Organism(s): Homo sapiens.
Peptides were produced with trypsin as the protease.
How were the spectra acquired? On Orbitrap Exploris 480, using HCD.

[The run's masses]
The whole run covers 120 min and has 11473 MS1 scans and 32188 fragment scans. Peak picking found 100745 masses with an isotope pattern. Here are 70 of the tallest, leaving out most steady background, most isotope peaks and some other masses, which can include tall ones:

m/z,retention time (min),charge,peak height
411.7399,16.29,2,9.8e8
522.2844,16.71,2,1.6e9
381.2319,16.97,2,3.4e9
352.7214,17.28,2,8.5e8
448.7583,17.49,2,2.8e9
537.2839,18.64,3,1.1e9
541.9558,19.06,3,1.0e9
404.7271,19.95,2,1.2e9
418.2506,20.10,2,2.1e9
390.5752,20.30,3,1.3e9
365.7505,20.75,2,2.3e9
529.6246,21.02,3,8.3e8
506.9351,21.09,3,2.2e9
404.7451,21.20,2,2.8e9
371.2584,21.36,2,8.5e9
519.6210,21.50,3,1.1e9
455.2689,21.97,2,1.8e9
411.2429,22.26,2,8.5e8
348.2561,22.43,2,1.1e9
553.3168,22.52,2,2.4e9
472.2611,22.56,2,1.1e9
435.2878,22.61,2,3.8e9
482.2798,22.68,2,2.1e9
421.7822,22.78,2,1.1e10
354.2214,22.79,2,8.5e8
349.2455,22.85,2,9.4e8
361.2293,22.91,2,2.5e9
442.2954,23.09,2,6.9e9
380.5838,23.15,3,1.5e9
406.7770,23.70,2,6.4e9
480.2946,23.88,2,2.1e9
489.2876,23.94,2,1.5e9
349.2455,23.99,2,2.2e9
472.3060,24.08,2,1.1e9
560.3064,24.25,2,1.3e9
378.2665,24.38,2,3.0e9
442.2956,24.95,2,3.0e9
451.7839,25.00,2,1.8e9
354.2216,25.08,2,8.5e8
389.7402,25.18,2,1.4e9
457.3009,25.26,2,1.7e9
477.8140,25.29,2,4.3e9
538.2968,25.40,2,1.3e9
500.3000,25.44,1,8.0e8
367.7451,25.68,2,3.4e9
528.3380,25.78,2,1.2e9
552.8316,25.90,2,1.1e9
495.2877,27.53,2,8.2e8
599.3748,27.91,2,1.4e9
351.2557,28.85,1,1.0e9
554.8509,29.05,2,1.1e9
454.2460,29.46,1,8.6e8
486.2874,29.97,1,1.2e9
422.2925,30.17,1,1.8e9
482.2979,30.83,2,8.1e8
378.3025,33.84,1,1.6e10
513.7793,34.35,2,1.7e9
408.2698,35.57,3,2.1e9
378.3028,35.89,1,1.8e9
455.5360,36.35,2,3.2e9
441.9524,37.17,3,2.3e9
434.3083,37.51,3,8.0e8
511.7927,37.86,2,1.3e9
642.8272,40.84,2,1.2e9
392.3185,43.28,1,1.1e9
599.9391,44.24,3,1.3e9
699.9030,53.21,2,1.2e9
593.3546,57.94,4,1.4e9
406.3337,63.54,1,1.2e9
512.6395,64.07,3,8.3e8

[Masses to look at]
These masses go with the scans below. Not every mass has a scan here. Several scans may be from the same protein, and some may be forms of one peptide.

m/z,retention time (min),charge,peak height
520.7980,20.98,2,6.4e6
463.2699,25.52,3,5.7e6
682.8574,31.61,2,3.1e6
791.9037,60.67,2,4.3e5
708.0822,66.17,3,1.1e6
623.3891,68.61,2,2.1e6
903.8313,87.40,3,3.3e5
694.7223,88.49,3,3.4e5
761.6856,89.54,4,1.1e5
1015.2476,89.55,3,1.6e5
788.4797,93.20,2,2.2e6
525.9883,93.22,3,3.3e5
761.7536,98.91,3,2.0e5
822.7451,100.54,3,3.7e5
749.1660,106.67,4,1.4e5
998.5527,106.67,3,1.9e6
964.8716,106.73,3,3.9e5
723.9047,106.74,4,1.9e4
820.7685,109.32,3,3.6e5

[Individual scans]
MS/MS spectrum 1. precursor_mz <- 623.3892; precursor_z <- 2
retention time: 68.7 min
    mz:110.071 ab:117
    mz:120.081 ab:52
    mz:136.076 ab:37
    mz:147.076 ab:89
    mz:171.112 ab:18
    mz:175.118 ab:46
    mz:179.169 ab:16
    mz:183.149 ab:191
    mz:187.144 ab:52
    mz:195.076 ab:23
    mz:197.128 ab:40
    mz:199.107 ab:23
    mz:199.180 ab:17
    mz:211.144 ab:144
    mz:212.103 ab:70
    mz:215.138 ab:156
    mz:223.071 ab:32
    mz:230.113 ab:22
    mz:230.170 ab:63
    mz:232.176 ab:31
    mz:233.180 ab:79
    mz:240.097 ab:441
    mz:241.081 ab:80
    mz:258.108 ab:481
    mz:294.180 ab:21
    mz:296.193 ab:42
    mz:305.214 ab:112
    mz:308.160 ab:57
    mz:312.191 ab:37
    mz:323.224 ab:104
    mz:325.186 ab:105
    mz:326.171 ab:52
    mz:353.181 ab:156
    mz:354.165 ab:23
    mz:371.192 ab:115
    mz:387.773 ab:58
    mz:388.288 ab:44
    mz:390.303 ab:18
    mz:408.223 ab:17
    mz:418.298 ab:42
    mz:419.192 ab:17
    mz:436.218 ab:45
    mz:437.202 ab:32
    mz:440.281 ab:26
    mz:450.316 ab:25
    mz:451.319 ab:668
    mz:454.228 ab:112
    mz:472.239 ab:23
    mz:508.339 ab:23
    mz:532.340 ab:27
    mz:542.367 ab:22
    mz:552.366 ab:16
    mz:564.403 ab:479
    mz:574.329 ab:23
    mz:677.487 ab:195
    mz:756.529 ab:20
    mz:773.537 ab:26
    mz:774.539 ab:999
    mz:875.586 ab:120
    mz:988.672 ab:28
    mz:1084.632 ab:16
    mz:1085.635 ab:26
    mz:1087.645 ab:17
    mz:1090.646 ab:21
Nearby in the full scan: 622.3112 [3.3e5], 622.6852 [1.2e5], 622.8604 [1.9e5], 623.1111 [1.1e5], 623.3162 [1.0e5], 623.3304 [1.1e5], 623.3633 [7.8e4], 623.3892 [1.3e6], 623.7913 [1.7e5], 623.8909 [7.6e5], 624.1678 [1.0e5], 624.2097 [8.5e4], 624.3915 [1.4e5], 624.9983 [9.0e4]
Proposed peptide: EQLTPLIK[TMTpro]
Posterior probability: 99%
Protein: Apolipoprotein A-II (APOA2, P02652)
Explained peaks:
ion	m/z
int. TP-CO	171.112
int. PL-CO	183.149
int. LT-CO	187.144
int. LT-H2O	197.128
int. TP	199.107
int. PL	211.144
int. LT	215.138
a2	230.113
b2-H2O	240.097
b2-NH3	241.081
b2	258.108
int. LTP-H2O	294.180
intact tag	305.214
int. LTP	312.191
b3-H2O	353.181
b3-NH3	354.165
b3	371.192
y4++	387.773
y1	451.319
b4-H2O	454.228
b4	472.239
y2	564.403
y3	677.487
y4-H2O	756.529
y4	774.539
y5	875.586
y6	988.672

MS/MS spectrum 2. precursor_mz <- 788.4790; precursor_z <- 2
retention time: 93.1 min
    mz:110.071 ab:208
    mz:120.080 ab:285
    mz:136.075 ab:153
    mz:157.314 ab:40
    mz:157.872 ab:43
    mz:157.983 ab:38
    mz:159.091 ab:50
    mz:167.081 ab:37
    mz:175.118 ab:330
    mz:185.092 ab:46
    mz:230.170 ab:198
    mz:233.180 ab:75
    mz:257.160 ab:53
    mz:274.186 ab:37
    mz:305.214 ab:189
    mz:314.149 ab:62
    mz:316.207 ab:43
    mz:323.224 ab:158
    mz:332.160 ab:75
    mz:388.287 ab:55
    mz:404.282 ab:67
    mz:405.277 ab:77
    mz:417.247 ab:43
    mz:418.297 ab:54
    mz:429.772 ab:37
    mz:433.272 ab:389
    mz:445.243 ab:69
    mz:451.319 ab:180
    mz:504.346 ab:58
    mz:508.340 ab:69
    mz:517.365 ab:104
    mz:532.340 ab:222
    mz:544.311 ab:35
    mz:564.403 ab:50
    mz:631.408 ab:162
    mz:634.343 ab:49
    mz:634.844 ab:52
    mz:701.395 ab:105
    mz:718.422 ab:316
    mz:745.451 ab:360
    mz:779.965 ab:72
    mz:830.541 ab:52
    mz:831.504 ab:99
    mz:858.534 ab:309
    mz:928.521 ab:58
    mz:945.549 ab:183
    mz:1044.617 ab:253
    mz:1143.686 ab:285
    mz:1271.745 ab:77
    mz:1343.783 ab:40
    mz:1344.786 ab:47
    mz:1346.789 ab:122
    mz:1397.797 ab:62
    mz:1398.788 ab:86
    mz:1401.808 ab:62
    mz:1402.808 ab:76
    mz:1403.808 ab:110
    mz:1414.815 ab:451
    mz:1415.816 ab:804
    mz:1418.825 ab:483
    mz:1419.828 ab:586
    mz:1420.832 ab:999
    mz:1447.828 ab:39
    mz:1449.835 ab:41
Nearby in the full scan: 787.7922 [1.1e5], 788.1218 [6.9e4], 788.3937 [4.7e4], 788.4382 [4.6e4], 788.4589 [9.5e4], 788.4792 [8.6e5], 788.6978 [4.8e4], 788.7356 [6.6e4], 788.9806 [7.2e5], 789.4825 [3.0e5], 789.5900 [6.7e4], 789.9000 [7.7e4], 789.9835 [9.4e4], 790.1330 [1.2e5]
Proposed peptide: [TMTpro]-QVVNIPSFIVR
Posterior probability: 99%
Protein: Small ribosomal subunit protein uS4 (RPS9, P46781)
Explained peaks:
ion	m/z
imm F	120.080
y1	175.118
y2-NH3	257.160
y2	274.186
intact tag	305.214
int. PSF-H2O	314.149
int. PSF	332.160
a1	405.277
b1	433.272
int. IPSF	445.243
a2	504.346
b2	532.340
int. PSFIV	544.311
b3	631.408
y6-NH3	701.395
y6	718.422
b4	745.451
prec-NH3++	779.965
a5	830.541
y7	831.504
b5	858.534
y8-NH3	928.521
y8	945.549
y9	1044.617
y10	1143.686

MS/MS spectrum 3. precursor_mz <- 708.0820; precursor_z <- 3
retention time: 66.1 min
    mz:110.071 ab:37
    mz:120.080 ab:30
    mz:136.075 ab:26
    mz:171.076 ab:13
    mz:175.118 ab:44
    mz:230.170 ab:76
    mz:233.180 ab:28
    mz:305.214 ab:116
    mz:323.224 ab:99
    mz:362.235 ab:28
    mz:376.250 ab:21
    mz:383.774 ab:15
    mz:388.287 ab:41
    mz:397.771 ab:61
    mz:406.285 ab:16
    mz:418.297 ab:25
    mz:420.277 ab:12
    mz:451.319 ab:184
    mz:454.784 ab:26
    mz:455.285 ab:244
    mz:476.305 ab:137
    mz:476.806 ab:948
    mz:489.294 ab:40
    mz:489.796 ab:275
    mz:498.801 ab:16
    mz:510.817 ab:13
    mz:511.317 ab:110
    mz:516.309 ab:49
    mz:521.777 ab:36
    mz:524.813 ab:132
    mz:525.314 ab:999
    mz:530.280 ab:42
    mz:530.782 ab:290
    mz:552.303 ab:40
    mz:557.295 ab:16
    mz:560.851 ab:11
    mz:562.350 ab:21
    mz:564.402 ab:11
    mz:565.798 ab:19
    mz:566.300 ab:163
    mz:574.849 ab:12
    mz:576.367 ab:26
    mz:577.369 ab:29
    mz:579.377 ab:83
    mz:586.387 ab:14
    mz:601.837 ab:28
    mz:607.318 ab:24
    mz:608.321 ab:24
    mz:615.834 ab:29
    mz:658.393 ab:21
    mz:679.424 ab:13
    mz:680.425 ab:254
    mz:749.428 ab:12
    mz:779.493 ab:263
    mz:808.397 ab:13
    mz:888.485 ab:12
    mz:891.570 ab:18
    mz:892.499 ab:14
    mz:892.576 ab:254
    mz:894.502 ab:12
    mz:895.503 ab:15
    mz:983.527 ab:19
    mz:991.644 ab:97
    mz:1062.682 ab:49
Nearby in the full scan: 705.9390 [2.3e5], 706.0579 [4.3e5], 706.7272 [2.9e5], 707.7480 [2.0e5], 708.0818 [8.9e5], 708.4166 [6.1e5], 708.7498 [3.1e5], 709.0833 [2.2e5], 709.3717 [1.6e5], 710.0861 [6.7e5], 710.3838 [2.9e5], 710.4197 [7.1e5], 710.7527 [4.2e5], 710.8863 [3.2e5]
Proposed peptide: [TMTpro]-GK[TMTpro]DC[Trioxidation]AVIVTQK[TMTpro]
Posterior probability: 90%
Protein: Proteasome subunit alpha type-6 (PSMA6, P60900)
Explained peaks:
ion	m/z
intact tag	305.214
b1	362.235
b2++	397.771
y1	451.319
b3++	455.285
b4-H2O++	521.777
b4++	530.782
b5-H2O++	557.295
y2-NH3	562.350
b5++	566.300
y2	579.377
b6-NH3++	607.318
b6++	615.834
y3	680.425
y4	779.493
y5	892.576
y6	991.644
y7	1062.682

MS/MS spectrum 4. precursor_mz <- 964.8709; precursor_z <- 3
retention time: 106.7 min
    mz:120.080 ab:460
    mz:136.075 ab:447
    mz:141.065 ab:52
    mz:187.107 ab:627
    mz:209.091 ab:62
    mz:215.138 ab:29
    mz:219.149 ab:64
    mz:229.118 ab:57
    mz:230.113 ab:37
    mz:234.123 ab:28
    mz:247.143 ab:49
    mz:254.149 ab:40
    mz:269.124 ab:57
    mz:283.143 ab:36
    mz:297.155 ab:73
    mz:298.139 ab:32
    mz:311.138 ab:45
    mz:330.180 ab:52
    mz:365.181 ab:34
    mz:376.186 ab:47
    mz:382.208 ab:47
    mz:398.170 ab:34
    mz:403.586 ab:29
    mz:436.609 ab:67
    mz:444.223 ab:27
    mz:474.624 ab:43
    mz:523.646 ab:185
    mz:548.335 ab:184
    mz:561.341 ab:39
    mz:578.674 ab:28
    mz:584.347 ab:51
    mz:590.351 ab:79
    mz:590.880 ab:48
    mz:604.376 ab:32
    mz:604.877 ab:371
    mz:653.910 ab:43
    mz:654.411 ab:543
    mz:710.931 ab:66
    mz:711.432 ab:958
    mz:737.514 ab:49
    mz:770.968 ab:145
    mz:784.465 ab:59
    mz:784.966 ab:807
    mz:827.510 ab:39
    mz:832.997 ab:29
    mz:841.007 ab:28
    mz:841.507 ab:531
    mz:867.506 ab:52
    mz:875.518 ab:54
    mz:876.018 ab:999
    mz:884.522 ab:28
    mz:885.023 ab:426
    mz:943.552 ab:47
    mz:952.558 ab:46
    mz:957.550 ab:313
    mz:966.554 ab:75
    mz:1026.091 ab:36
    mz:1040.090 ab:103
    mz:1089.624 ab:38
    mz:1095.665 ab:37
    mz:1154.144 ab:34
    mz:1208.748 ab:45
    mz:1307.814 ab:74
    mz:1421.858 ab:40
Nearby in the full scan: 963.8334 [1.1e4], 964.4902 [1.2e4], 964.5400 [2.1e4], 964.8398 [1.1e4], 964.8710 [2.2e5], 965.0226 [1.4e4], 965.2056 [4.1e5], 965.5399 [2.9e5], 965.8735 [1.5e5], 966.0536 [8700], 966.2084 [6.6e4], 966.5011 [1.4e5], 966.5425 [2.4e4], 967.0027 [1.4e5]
Proposed peptide: [TMTpro]-K[TMTpro]AGTELVNFLSYFVELGTQPA
Posterior probability: 99%
Protein: Apolipoprotein A-II (APOA2, P02652)
Explained peaks:
ion	m/z
imm F	120.080
imm Y	136.075
y2	187.107
int. FV-CO	219.149
int. VE	229.118
int. TQ	230.113
int. FV	247.143
int. YF-CO	283.143
y3-H2O	297.155
y3-NH3	298.139
int. YF	311.138
int. FVE	376.186
int. SYF	398.170
b5++	548.335
b6++	604.877
b7++	654.411
b8++	711.432
b1	737.514
b9++	784.966
b10-NH3++	832.997
b10++	841.507
b11-H2O++	876.018
b11++	885.023
b12-H2O++	957.550
b12++	966.554
b13++	1040.090
b14++	1089.624
b5	1095.665
b15++	1154.144
b6	1208.748
b7	1307.814
b8	1421.858

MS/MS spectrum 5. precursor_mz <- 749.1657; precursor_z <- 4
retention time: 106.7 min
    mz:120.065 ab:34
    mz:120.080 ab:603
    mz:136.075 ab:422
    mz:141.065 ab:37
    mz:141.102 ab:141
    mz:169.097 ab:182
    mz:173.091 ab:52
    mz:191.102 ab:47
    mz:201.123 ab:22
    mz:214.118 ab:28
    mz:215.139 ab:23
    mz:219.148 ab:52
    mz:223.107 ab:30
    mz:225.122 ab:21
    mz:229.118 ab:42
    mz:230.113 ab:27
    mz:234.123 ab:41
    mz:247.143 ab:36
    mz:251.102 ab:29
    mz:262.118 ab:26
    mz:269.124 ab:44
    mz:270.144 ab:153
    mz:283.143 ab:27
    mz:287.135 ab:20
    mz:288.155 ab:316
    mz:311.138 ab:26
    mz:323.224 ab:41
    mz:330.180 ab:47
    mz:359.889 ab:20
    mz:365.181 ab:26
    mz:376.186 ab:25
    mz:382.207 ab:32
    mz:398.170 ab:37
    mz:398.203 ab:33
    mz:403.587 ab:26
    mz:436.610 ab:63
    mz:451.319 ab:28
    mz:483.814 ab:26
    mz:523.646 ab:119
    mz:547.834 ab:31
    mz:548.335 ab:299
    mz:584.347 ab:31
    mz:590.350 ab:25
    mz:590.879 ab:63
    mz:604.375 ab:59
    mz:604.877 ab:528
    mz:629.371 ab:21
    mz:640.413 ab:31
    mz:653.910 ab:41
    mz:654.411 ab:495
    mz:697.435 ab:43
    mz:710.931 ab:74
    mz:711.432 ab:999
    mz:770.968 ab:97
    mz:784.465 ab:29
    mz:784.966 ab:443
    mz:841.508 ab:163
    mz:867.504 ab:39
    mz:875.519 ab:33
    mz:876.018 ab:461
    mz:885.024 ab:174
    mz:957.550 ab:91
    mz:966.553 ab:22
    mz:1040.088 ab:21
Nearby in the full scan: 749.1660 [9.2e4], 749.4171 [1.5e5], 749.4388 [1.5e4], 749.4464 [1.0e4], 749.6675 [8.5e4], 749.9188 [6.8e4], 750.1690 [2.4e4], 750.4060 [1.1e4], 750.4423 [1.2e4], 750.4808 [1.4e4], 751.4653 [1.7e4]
Compared with scan 4, the neutral mass is about 101.04 Da heavier. The peaks in common include that scan's b6++, b7++, b8++, b9++, b10++, b11++, b12++ and b13++. Shifted by that mass: that scan's y2 to 288.155 (y3 here).
Proposed peptide: [TMTpro]-K[TMTpro]AGTELVNFLSYFVELGTQPAT
Posterior probability: 99%
Protein: Apolipoprotein A-II (APOA2, P02652)
Explained peaks:
ion	m/z
y1	120.065
imm F	120.080
imm Y	136.075
int. PA-CO	141.102
int. PA	169.097
y2-H2O	173.091
y2	191.102
int. LS	201.123
int. VN	214.118
int. FV-CO	219.148
int. SY-CO	223.107
int. VE	229.118
int. TQ	230.113
int. NF-CO	234.123
int. FV	247.143
int. SY	251.102
int. NF	262.118
int. GTQ-H2O	269.124
y3-H2O	270.144
int. YF-CO	283.143
int. GTQ	287.135
y3	288.155
int. YF	311.138
int. FVE	376.186
int. SYF	398.170
y4-H2O	398.203
b4++	483.814
b5++	548.335
b6++	604.877
b7++	654.411
b8++	711.432
b9++	784.966
b10++	841.508
b11-H2O++	876.018
b11++	885.024
b12-H2O++	957.550
b12++	966.553
b13++	1040.088

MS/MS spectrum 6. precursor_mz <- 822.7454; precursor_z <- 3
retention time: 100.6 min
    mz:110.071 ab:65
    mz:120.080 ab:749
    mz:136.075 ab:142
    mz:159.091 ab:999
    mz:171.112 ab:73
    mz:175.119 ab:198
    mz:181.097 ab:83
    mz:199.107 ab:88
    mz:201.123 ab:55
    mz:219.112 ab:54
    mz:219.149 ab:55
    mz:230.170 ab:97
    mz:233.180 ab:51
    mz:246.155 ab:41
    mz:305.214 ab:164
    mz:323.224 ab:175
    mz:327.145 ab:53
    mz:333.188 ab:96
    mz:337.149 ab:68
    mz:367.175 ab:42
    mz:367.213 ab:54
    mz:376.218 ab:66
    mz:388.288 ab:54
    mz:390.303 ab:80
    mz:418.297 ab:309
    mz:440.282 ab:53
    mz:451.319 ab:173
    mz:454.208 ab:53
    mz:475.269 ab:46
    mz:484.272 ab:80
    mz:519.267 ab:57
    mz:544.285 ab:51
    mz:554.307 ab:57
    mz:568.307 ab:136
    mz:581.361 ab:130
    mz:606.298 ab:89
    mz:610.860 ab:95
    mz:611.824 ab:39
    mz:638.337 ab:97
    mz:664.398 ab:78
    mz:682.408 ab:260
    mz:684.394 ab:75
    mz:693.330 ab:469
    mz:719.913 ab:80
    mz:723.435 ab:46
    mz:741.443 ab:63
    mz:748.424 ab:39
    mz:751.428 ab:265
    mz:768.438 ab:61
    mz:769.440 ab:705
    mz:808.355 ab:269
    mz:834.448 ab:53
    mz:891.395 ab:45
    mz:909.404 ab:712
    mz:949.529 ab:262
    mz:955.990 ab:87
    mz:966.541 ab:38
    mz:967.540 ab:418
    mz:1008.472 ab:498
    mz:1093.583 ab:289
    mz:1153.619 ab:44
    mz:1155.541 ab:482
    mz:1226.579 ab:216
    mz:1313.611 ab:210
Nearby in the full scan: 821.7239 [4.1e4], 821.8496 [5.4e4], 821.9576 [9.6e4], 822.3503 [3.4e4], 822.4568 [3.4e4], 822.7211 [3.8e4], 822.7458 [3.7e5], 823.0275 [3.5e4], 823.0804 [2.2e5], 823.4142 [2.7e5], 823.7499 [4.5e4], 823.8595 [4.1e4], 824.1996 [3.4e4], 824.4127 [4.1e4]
Proposed peptide: [TMTpro]-IYTSPTWSAFVTDSSWSAR
Posterior probability: 99%
Protein: Galectin-3-binding protein (LGALS3BP, Q08380)
Explained peaks:
ion	m/z
imm F	120.080
imm Y	136.075
imm W	159.091
int. PT-CO	171.112
y1	175.119
int. PT-H2O	181.097
int. PT	199.107
int. VT	201.123
int. AF	219.112
y2	246.155
intact tag	305.214
y3	333.188
a1	390.303
b1	418.297
y4	519.267
b2	581.361
y5	606.298
b3-H2O	664.398
b3	682.408
y6	693.330
a4	741.443
b4-H2O	751.428
b4	769.440
y7	808.355
y8-H2O	891.395
y8	909.404
b6-H2O	949.529
b6	967.540
y9	1008.472
b7	1153.619
y10	1155.541
y11	1226.579
y12	1313.611

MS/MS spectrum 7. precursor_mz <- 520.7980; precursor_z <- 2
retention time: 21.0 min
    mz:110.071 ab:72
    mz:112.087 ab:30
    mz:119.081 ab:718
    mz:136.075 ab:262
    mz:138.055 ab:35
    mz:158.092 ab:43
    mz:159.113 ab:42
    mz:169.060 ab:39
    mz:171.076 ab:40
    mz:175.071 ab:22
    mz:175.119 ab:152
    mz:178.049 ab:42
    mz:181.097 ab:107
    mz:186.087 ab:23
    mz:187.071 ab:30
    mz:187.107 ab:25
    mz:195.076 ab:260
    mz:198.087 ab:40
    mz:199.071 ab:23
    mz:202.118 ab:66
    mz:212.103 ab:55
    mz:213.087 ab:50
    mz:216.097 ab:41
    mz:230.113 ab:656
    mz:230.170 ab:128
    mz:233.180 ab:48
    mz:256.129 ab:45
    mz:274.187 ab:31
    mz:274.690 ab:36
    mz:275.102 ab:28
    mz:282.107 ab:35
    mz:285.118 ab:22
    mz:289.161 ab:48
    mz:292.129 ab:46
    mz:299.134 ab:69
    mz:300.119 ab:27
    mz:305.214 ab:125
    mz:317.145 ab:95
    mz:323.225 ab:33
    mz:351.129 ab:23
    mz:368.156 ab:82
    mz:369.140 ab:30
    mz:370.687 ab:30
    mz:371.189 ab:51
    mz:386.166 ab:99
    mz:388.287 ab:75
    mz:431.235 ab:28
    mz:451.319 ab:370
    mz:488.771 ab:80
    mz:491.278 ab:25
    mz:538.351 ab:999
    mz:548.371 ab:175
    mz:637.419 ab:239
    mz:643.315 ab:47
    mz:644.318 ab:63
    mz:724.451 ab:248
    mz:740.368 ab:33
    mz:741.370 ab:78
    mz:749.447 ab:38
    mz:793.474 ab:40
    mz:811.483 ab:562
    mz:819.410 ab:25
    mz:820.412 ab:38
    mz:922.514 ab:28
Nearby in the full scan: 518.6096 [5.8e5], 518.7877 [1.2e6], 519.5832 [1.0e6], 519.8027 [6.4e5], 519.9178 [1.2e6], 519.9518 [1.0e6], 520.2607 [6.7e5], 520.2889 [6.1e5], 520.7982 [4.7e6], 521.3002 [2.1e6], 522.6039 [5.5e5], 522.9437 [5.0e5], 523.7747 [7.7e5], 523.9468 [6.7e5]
Proposed peptide: TQSSVSK[TMTpro]
Posterior probability: 99%
Protein: Synaptopodin-2 (SYNPO2, Q9UMS6)
Explained peaks:
ion	m/z
int. SV-CO	159.113
int. SS	175.071
int. SV	187.107
int. QS-H2O	198.087
a2	202.118
b2-H2O	212.103
b2-NH3	213.087
int. QS	216.097
b2	230.113
b3-H2O	299.134
b3-NH3	300.119
intact tag	305.214
b3	317.145
b4-H2O	386.166
y1	451.319
y2	538.351
y3	637.419
y4	724.451
y5-H2O	793.474
y5	811.483
y6-NH3	922.514

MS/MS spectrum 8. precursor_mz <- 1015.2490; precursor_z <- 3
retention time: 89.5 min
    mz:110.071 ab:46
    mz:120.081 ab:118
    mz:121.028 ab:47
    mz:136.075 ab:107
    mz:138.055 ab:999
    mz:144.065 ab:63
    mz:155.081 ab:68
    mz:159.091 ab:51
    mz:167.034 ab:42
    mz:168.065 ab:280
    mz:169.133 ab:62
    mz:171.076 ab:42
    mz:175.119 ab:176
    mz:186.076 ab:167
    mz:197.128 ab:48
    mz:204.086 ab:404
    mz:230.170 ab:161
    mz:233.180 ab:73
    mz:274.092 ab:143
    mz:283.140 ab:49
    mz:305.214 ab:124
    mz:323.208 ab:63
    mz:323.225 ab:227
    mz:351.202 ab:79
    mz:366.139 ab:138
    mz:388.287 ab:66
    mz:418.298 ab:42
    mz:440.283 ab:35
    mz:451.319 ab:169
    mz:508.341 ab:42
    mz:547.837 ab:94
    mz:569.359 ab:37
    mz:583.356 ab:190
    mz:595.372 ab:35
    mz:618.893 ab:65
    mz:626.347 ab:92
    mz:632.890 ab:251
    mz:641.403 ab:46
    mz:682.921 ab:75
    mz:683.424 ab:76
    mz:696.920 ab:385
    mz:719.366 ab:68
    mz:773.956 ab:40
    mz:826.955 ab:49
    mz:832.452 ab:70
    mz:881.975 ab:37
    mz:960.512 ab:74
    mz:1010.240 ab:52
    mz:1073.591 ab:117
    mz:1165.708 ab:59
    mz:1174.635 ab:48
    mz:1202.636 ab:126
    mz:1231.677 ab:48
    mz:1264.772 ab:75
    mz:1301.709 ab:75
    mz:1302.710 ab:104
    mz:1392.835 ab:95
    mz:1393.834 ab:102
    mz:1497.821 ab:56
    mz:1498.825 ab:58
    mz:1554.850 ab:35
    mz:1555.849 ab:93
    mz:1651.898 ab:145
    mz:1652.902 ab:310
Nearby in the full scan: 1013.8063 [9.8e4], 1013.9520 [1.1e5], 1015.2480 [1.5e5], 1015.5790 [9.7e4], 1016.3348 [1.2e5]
Proposed peptide: [TMTpro]-EK[TMTpro]VEAVQPGPVVELQLSLSQER
Posterior probability: 99%
Protein: Synaptopodin-2 (SYNPO2, Q9UMS6)
Explained peaks:
ion	m/z
y1	175.119
int. QPG	283.140
intact tag	305.214
int. PGPV	351.202
b4++	547.837
b5++	583.356
b6++	632.890
b7++	696.920
y6	719.366
b9++	773.956
y7	832.452
y16-NH3++	881.975
y8	960.512
y9	1073.591
b5	1165.708
y10	1202.636
b6	1264.772
y11	1301.709
y11 13C	1302.710
b7	1392.835
b7 13C	1393.834
y13	1497.821
y13 13C	1498.825
y14	1554.850
y15	1651.898

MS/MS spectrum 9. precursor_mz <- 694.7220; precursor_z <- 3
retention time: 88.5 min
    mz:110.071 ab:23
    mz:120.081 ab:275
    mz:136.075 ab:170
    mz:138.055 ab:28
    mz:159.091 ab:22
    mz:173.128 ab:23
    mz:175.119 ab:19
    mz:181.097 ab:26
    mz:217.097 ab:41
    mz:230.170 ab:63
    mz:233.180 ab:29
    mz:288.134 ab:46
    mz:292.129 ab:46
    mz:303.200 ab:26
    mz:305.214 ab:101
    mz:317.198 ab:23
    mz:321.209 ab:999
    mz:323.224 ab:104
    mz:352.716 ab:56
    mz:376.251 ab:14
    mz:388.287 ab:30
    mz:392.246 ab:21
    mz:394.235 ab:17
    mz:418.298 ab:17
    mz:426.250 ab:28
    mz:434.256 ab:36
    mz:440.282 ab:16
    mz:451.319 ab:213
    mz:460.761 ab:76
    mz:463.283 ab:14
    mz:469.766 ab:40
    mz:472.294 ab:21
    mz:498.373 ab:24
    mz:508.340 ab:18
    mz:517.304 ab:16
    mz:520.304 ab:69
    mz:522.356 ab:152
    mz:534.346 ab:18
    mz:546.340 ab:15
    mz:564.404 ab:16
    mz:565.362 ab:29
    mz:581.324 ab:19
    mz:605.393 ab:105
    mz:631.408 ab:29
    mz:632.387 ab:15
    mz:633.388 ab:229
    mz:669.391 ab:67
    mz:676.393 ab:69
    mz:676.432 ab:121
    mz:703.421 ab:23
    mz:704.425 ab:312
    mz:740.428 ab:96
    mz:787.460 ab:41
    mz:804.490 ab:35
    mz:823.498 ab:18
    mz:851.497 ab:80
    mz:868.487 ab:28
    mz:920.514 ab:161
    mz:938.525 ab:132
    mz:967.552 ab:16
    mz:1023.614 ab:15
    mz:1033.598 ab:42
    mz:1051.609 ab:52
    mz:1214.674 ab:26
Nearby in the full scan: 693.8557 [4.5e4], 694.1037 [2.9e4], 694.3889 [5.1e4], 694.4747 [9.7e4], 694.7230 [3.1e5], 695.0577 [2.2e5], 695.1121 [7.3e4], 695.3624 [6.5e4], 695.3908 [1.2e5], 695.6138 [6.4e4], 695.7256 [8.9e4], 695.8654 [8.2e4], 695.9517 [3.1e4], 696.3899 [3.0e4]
Proposed peptide: [TMTpro]-SAGLAFSLYQAM[Oxidation]AK[TMTpro]
Posterior probability: 99%
Protein: Serpin H1 (SERPINH1, P50454)
Explained peaks:
ion	m/z
imm F	120.081
imm Y	136.075
int. YQ	292.129
intact tag	305.214
b1	392.246
y1	451.319
b2	463.283
b3	520.304
y2	522.356
a4	605.393
b4	633.388
y3	669.391
a5	676.432
b5	704.425
y4	740.428
y5-CH4SO	804.490
a6	823.498
b6	851.497
y5	868.487
b7-H2O	920.514
b7	938.525
y6-CH4SO	967.552
a8	1023.614
b8-H2O	1033.598
b8	1051.609
b9	1214.674

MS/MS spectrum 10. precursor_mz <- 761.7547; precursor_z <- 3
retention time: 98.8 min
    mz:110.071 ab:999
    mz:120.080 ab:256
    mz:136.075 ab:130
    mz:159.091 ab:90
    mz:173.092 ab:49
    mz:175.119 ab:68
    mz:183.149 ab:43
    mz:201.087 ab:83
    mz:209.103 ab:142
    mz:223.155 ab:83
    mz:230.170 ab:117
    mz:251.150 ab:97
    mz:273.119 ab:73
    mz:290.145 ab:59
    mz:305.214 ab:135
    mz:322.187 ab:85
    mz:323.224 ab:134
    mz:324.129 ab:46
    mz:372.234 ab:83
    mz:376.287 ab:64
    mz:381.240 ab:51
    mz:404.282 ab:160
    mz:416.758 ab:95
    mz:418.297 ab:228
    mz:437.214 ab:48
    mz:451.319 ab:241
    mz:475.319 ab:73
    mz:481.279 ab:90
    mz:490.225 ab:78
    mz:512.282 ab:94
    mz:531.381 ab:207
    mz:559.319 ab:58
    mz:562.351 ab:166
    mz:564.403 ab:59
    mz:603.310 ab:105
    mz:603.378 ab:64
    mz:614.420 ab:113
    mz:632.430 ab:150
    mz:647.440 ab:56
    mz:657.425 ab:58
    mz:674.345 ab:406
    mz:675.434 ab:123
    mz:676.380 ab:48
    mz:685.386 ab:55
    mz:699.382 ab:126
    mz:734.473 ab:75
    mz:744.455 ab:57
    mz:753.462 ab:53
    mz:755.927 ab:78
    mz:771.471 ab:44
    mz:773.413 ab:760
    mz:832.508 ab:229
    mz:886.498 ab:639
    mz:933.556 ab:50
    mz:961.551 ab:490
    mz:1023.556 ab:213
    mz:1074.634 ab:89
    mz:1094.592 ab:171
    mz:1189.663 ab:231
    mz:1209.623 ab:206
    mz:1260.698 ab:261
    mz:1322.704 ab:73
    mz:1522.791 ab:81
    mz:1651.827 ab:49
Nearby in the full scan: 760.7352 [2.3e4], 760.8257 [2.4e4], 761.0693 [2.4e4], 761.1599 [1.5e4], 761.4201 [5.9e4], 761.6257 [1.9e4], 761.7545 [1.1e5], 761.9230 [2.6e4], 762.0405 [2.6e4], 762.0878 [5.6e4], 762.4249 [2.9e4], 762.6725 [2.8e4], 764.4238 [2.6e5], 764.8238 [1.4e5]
Proposed peptide: [TMTpro]-ILTEAEIDAHLVALAERD
Posterior probability: 99%
Protein: Proteasome subunit alpha type-6 (PSMA6, P60900)
Explained peaks:
ion	m/z
imm H	110.071
int. EA-CO	173.092
int. EA	201.087
int. AH	209.103
int. HL-CO	223.155
int. HL	251.150
y2-NH3	273.119
y2	290.145
intact tag	305.214
int. AHL	322.187
int. DAH	324.129
b1	418.297
int. IDAH	437.214
y4	490.225
y9++	512.282
b2	531.381
y5	603.310
b3-H2O	614.420
b3	632.430
y6	674.345
b10++	699.382
b11++	755.927
y7	773.413
b5	832.508
y8	886.498
a6	933.556
b6	961.551
y9	1023.556
b7	1074.634
y10	1094.592
b8	1189.663
y11	1209.623
b9	1260.698
y12	1322.704
y14	1522.791
y15	1651.827

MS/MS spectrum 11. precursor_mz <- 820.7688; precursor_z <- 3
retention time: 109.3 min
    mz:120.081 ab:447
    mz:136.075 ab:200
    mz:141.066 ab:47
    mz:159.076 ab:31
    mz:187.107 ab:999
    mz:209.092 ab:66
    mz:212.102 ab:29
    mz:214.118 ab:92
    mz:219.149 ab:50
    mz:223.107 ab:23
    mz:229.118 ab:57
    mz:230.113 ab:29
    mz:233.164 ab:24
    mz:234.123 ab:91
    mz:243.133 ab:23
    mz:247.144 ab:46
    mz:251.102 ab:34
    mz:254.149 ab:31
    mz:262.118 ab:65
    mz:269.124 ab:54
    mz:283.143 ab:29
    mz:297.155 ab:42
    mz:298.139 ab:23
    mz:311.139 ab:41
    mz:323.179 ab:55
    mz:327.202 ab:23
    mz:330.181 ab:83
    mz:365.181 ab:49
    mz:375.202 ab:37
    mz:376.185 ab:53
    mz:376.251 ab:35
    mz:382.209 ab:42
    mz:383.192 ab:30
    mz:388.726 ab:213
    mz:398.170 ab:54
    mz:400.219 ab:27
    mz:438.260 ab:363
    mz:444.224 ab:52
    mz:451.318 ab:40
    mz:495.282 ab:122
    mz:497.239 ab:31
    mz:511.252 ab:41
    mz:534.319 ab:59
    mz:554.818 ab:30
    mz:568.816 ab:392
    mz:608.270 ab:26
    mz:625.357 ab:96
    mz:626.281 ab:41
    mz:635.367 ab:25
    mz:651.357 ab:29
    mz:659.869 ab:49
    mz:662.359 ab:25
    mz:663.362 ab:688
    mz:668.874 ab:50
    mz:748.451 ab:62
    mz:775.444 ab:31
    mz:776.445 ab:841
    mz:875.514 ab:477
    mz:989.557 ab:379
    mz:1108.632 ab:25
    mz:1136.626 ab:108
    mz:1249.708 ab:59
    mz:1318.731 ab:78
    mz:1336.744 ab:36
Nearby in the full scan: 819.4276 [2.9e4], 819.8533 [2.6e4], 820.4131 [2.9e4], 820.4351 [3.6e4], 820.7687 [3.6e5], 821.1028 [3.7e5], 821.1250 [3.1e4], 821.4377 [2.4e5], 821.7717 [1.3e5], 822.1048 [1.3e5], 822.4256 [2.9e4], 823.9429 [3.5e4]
Compared with scan 4, the neutral mass is about 432.31 Da lighter. Shared peaks include scan 4's y2. Shifted by that mass: scan 4's b5 to 663.362 (b4 here), b6 to 776.445 (b5 here), b7 to 875.514 (b6 here), b8 to 989.557 (b7 here).
Proposed peptide: [TMTpro]-AGTELVNFLSYFVELGTQPA
Posterior probability: 99%
Protein: Apolipoprotein A-II (APOA2, P02652)
Explained peaks:
ion	m/z
imm F	120.081
imm Y	136.075
int. GT-H2O	141.066
int. GT	159.076
y2	187.107
int. TQ-H2O	212.102
int. VN	214.118
int. FV-CO	219.149
int. SY-CO	223.107
int. VE	229.118
int. TQ	230.113
int. NF-CO	234.123
int. EL	243.133
int. FV	247.144
int. SY	251.102
int. NF	262.118
int. YF-CO	283.143
y3-H2O	297.155
y3-NH3	298.139
int. YF	311.139
int. LVN	327.202
int. NFL	375.202
int. FVE	376.185
b1	376.251
int. SYF	398.170
int. LGTQ	400.219
int. SYFV	497.239
int. FLSY	511.252
b3	534.319
a4	635.367
b4	663.362
a5	748.451
b5	776.445
b6	875.514
b7	989.557
a8	1108.632
b8	1136.626
b9	1249.708
b10-H2O	1318.731
b10	1336.744

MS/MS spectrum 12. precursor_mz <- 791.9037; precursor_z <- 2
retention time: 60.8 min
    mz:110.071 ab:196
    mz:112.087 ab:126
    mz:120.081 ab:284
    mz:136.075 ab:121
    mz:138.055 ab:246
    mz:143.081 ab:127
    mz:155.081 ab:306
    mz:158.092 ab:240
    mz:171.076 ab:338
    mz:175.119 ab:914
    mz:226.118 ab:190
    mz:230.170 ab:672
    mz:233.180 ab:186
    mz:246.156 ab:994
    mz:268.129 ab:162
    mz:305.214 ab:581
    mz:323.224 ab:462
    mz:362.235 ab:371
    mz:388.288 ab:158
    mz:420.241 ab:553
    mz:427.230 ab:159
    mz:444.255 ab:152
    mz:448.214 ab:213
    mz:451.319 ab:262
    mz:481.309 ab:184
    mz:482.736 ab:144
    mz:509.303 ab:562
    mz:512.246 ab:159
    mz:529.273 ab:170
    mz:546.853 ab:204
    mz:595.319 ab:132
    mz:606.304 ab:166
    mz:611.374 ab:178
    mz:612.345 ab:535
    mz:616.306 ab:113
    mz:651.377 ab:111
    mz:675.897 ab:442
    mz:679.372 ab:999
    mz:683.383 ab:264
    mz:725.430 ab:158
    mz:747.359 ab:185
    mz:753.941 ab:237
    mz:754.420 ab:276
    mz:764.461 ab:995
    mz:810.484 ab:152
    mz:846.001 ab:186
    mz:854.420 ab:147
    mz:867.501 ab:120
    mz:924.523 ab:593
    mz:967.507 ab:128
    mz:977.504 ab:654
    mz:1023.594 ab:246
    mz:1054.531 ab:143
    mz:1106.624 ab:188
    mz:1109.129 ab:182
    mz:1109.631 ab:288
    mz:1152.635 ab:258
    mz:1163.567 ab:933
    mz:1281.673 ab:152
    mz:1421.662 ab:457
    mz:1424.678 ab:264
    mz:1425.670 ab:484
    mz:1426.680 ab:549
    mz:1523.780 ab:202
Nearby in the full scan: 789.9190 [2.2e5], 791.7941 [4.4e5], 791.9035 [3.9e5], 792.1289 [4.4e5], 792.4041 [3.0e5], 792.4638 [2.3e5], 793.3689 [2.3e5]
Proposed peptide: unidentified

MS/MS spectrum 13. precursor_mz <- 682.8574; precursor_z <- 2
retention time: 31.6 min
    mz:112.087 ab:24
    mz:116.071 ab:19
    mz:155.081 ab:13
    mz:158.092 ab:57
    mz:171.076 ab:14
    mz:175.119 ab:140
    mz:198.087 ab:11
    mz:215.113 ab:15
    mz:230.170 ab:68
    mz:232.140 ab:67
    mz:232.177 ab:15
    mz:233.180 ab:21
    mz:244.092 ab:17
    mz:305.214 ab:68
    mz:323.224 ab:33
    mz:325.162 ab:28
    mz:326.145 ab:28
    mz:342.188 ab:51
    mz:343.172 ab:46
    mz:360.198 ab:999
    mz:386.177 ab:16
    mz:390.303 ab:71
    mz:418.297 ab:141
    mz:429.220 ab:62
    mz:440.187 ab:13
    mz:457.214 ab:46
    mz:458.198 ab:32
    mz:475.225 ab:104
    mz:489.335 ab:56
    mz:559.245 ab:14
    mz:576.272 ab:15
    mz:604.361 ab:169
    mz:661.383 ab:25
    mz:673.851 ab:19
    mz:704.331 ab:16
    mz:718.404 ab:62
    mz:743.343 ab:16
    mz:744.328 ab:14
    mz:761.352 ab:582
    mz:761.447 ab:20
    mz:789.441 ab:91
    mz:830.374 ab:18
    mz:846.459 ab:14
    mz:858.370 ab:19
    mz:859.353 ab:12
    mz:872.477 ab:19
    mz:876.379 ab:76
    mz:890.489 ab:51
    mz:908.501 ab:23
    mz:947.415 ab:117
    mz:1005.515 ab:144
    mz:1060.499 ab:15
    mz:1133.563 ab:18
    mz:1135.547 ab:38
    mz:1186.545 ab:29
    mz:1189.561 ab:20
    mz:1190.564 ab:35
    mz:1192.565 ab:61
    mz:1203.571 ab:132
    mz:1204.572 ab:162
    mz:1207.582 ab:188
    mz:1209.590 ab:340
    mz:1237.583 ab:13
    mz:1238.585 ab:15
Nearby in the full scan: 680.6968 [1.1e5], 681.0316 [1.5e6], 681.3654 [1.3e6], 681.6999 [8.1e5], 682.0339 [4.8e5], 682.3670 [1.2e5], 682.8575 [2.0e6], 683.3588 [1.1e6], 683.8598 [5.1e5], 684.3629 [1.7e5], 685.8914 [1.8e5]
Proposed peptide: [TMTpro]-LADGGATN[Deamidated]QGR
Posterior probability: 99%
Protein: Galectin-3-binding protein (LGALS3BP, Q08380)
Explained peaks:
ion	m/z
imm R-NH3	112.087
y1-NH3	158.092
y1	175.119
y2-NH3	215.113
y2	232.140
int. N[Deamidated]Q	244.092
intact tag	305.214
y3-H2O	342.188
y3-NH3	343.172
y3	360.198
a1	390.303
b1	418.297
y4-H2O	457.214
y4-NH3	458.198
y4	475.225
b2	489.335
y5-NH3	559.245
y5	576.272
b3	604.361
b4	661.383
prec-H2O++	673.851
y7	704.331
b5	718.404
y8-H2O	743.343
y8-NH3	744.328
y8	761.352
a6	761.447
b6	789.441
y9-H2O	858.370
y9-NH3	859.353
b7-H2O	872.477
y9	876.379
b7	890.489
y10	947.415
b8	1005.515

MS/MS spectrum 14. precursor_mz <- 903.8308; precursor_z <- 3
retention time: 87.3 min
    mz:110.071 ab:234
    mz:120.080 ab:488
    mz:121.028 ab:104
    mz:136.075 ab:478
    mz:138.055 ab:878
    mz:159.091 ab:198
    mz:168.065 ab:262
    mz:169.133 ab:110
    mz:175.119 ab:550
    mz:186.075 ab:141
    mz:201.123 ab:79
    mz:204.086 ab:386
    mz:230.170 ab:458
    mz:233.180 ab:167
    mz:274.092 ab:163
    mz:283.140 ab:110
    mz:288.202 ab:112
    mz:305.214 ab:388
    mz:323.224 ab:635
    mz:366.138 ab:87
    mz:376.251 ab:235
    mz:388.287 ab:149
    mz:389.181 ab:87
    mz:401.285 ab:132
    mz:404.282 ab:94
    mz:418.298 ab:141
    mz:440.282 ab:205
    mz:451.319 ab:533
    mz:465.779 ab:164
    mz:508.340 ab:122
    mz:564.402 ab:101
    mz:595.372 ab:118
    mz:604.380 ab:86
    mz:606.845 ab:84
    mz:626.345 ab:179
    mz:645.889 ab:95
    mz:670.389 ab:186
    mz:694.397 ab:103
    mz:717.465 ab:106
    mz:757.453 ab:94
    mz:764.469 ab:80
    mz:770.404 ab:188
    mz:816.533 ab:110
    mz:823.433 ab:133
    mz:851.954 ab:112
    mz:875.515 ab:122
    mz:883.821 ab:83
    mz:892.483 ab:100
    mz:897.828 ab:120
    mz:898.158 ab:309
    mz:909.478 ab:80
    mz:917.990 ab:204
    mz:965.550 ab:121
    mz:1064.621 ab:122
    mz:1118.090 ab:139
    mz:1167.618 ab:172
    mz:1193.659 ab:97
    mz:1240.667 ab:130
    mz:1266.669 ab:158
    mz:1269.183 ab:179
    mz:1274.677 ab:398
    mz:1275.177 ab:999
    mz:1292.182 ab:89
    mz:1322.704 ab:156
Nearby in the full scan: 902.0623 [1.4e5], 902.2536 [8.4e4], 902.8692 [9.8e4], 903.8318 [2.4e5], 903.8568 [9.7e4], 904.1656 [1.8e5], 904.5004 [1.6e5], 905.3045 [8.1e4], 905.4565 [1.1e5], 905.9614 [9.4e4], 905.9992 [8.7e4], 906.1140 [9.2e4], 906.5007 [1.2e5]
Proposed peptide: [TMTpro]-AVLSAEQLRDEEVHAGLGELLR
Posterior probability: 99%
Protein: Serpin H1 (SERPINH1, P50454)
Explained peaks:
ion	m/z
imm H	110.071
y1	175.119
y2	288.202
intact tag	305.214
b1	376.251
y3	401.285
b10++	694.397
y7	757.453
b12++	823.433
b6	875.515
prec-H2O+++	897.828
prec-NH3+++	898.158
y16-NH3++	909.478
y16++	917.990
y9	965.550
y10	1064.621
y20++	1118.090
y21++	1167.618
y11	1193.659
y12	1322.704

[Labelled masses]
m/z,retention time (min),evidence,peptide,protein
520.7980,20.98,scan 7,TQSSVSK[TMTpro],SYNPO2
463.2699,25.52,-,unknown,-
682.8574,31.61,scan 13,[TMTpro]-LADGGATN[Deamidated]QGR,LGALS3BP
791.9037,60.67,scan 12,unknown,-
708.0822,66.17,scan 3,[TMTpro]-GK[TMTpro]DC[Trioxidation]AVIVTQK[TMTpro],PSMA6
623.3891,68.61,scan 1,EQLTPLIK[TMTpro],APOA2
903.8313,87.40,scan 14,[TMTpro]-AVLSAEQLRDEEVHAGLGELLR,SERPINH1
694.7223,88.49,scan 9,[TMTpro]-SAGLAFSLYQAM[Oxidation]AK[TMTpro],SERPINH1
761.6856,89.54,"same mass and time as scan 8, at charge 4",[TMTpro]-EK[TMTpro]VEAVQPGPVVELQLSLSQER,SYNPO2
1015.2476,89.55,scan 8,[TMTpro]-EK[TMTpro]VEAVQPGPVVELQLSLSQER,SYNPO2
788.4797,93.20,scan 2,[TMTpro]-QVVNIPSFIVR,RPS9
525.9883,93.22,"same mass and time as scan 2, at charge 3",[TMTpro]-QVVNIPSFIVR,RPS9
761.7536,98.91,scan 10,[TMTpro]-ILTEAEIDAHLVALAERD,PSMA6
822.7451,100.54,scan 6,[TMTpro]-IYTSPTWSAFVTDSSWSAR,LGALS3BP
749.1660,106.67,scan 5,[TMTpro]-K[TMTpro]AGTELVNFLSYFVELGTQPAT,APOA2
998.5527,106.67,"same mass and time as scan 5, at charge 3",[TMTpro]-K[TMTpro]AGTELVNFLSYFVELGTQPAT,APOA2
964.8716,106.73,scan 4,[TMTpro]-K[TMTpro]AGTELVNFLSYFVELGTQPA,APOA2
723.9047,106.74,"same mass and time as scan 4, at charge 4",[TMTpro]-K[TMTpro]AGTELVNFLSYFVELGTQPA,APOA2
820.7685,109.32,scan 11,[TMTpro]-AGTELVNFLSYFVELGTQPA,APOA2

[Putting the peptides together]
- Scans 1, 4, 5 and 11: 4 peptides of Apolipoprotein A-II (APOA2, P02652). These scans cover residues 70-99 of its 100 residues.
- Scans 3 and 10: 2 peptides of Proteasome subunit alpha type-6 (PSMA6, P60900). These scans cover residues 44-54 and 229-246 of its 246 residues.
- Scans 6 and 13: 2 peptides of Galectin-3-binding protein (LGALS3BP, Q08380). These scans cover residues 26-36 and 408-426 of its 585 residues.
- Scans 7 and 8: 2 peptides of Synaptopodin-2 (SYNPO2, Q9UMS6). These scans cover residues 186-207 and 546-552 of its 1093 residues.
- Scans 9 and 14: 2 peptides of Serpin H1 (SERPINH1, P50454). These scans cover residues 47-60 and 95-116 of its 418 residues.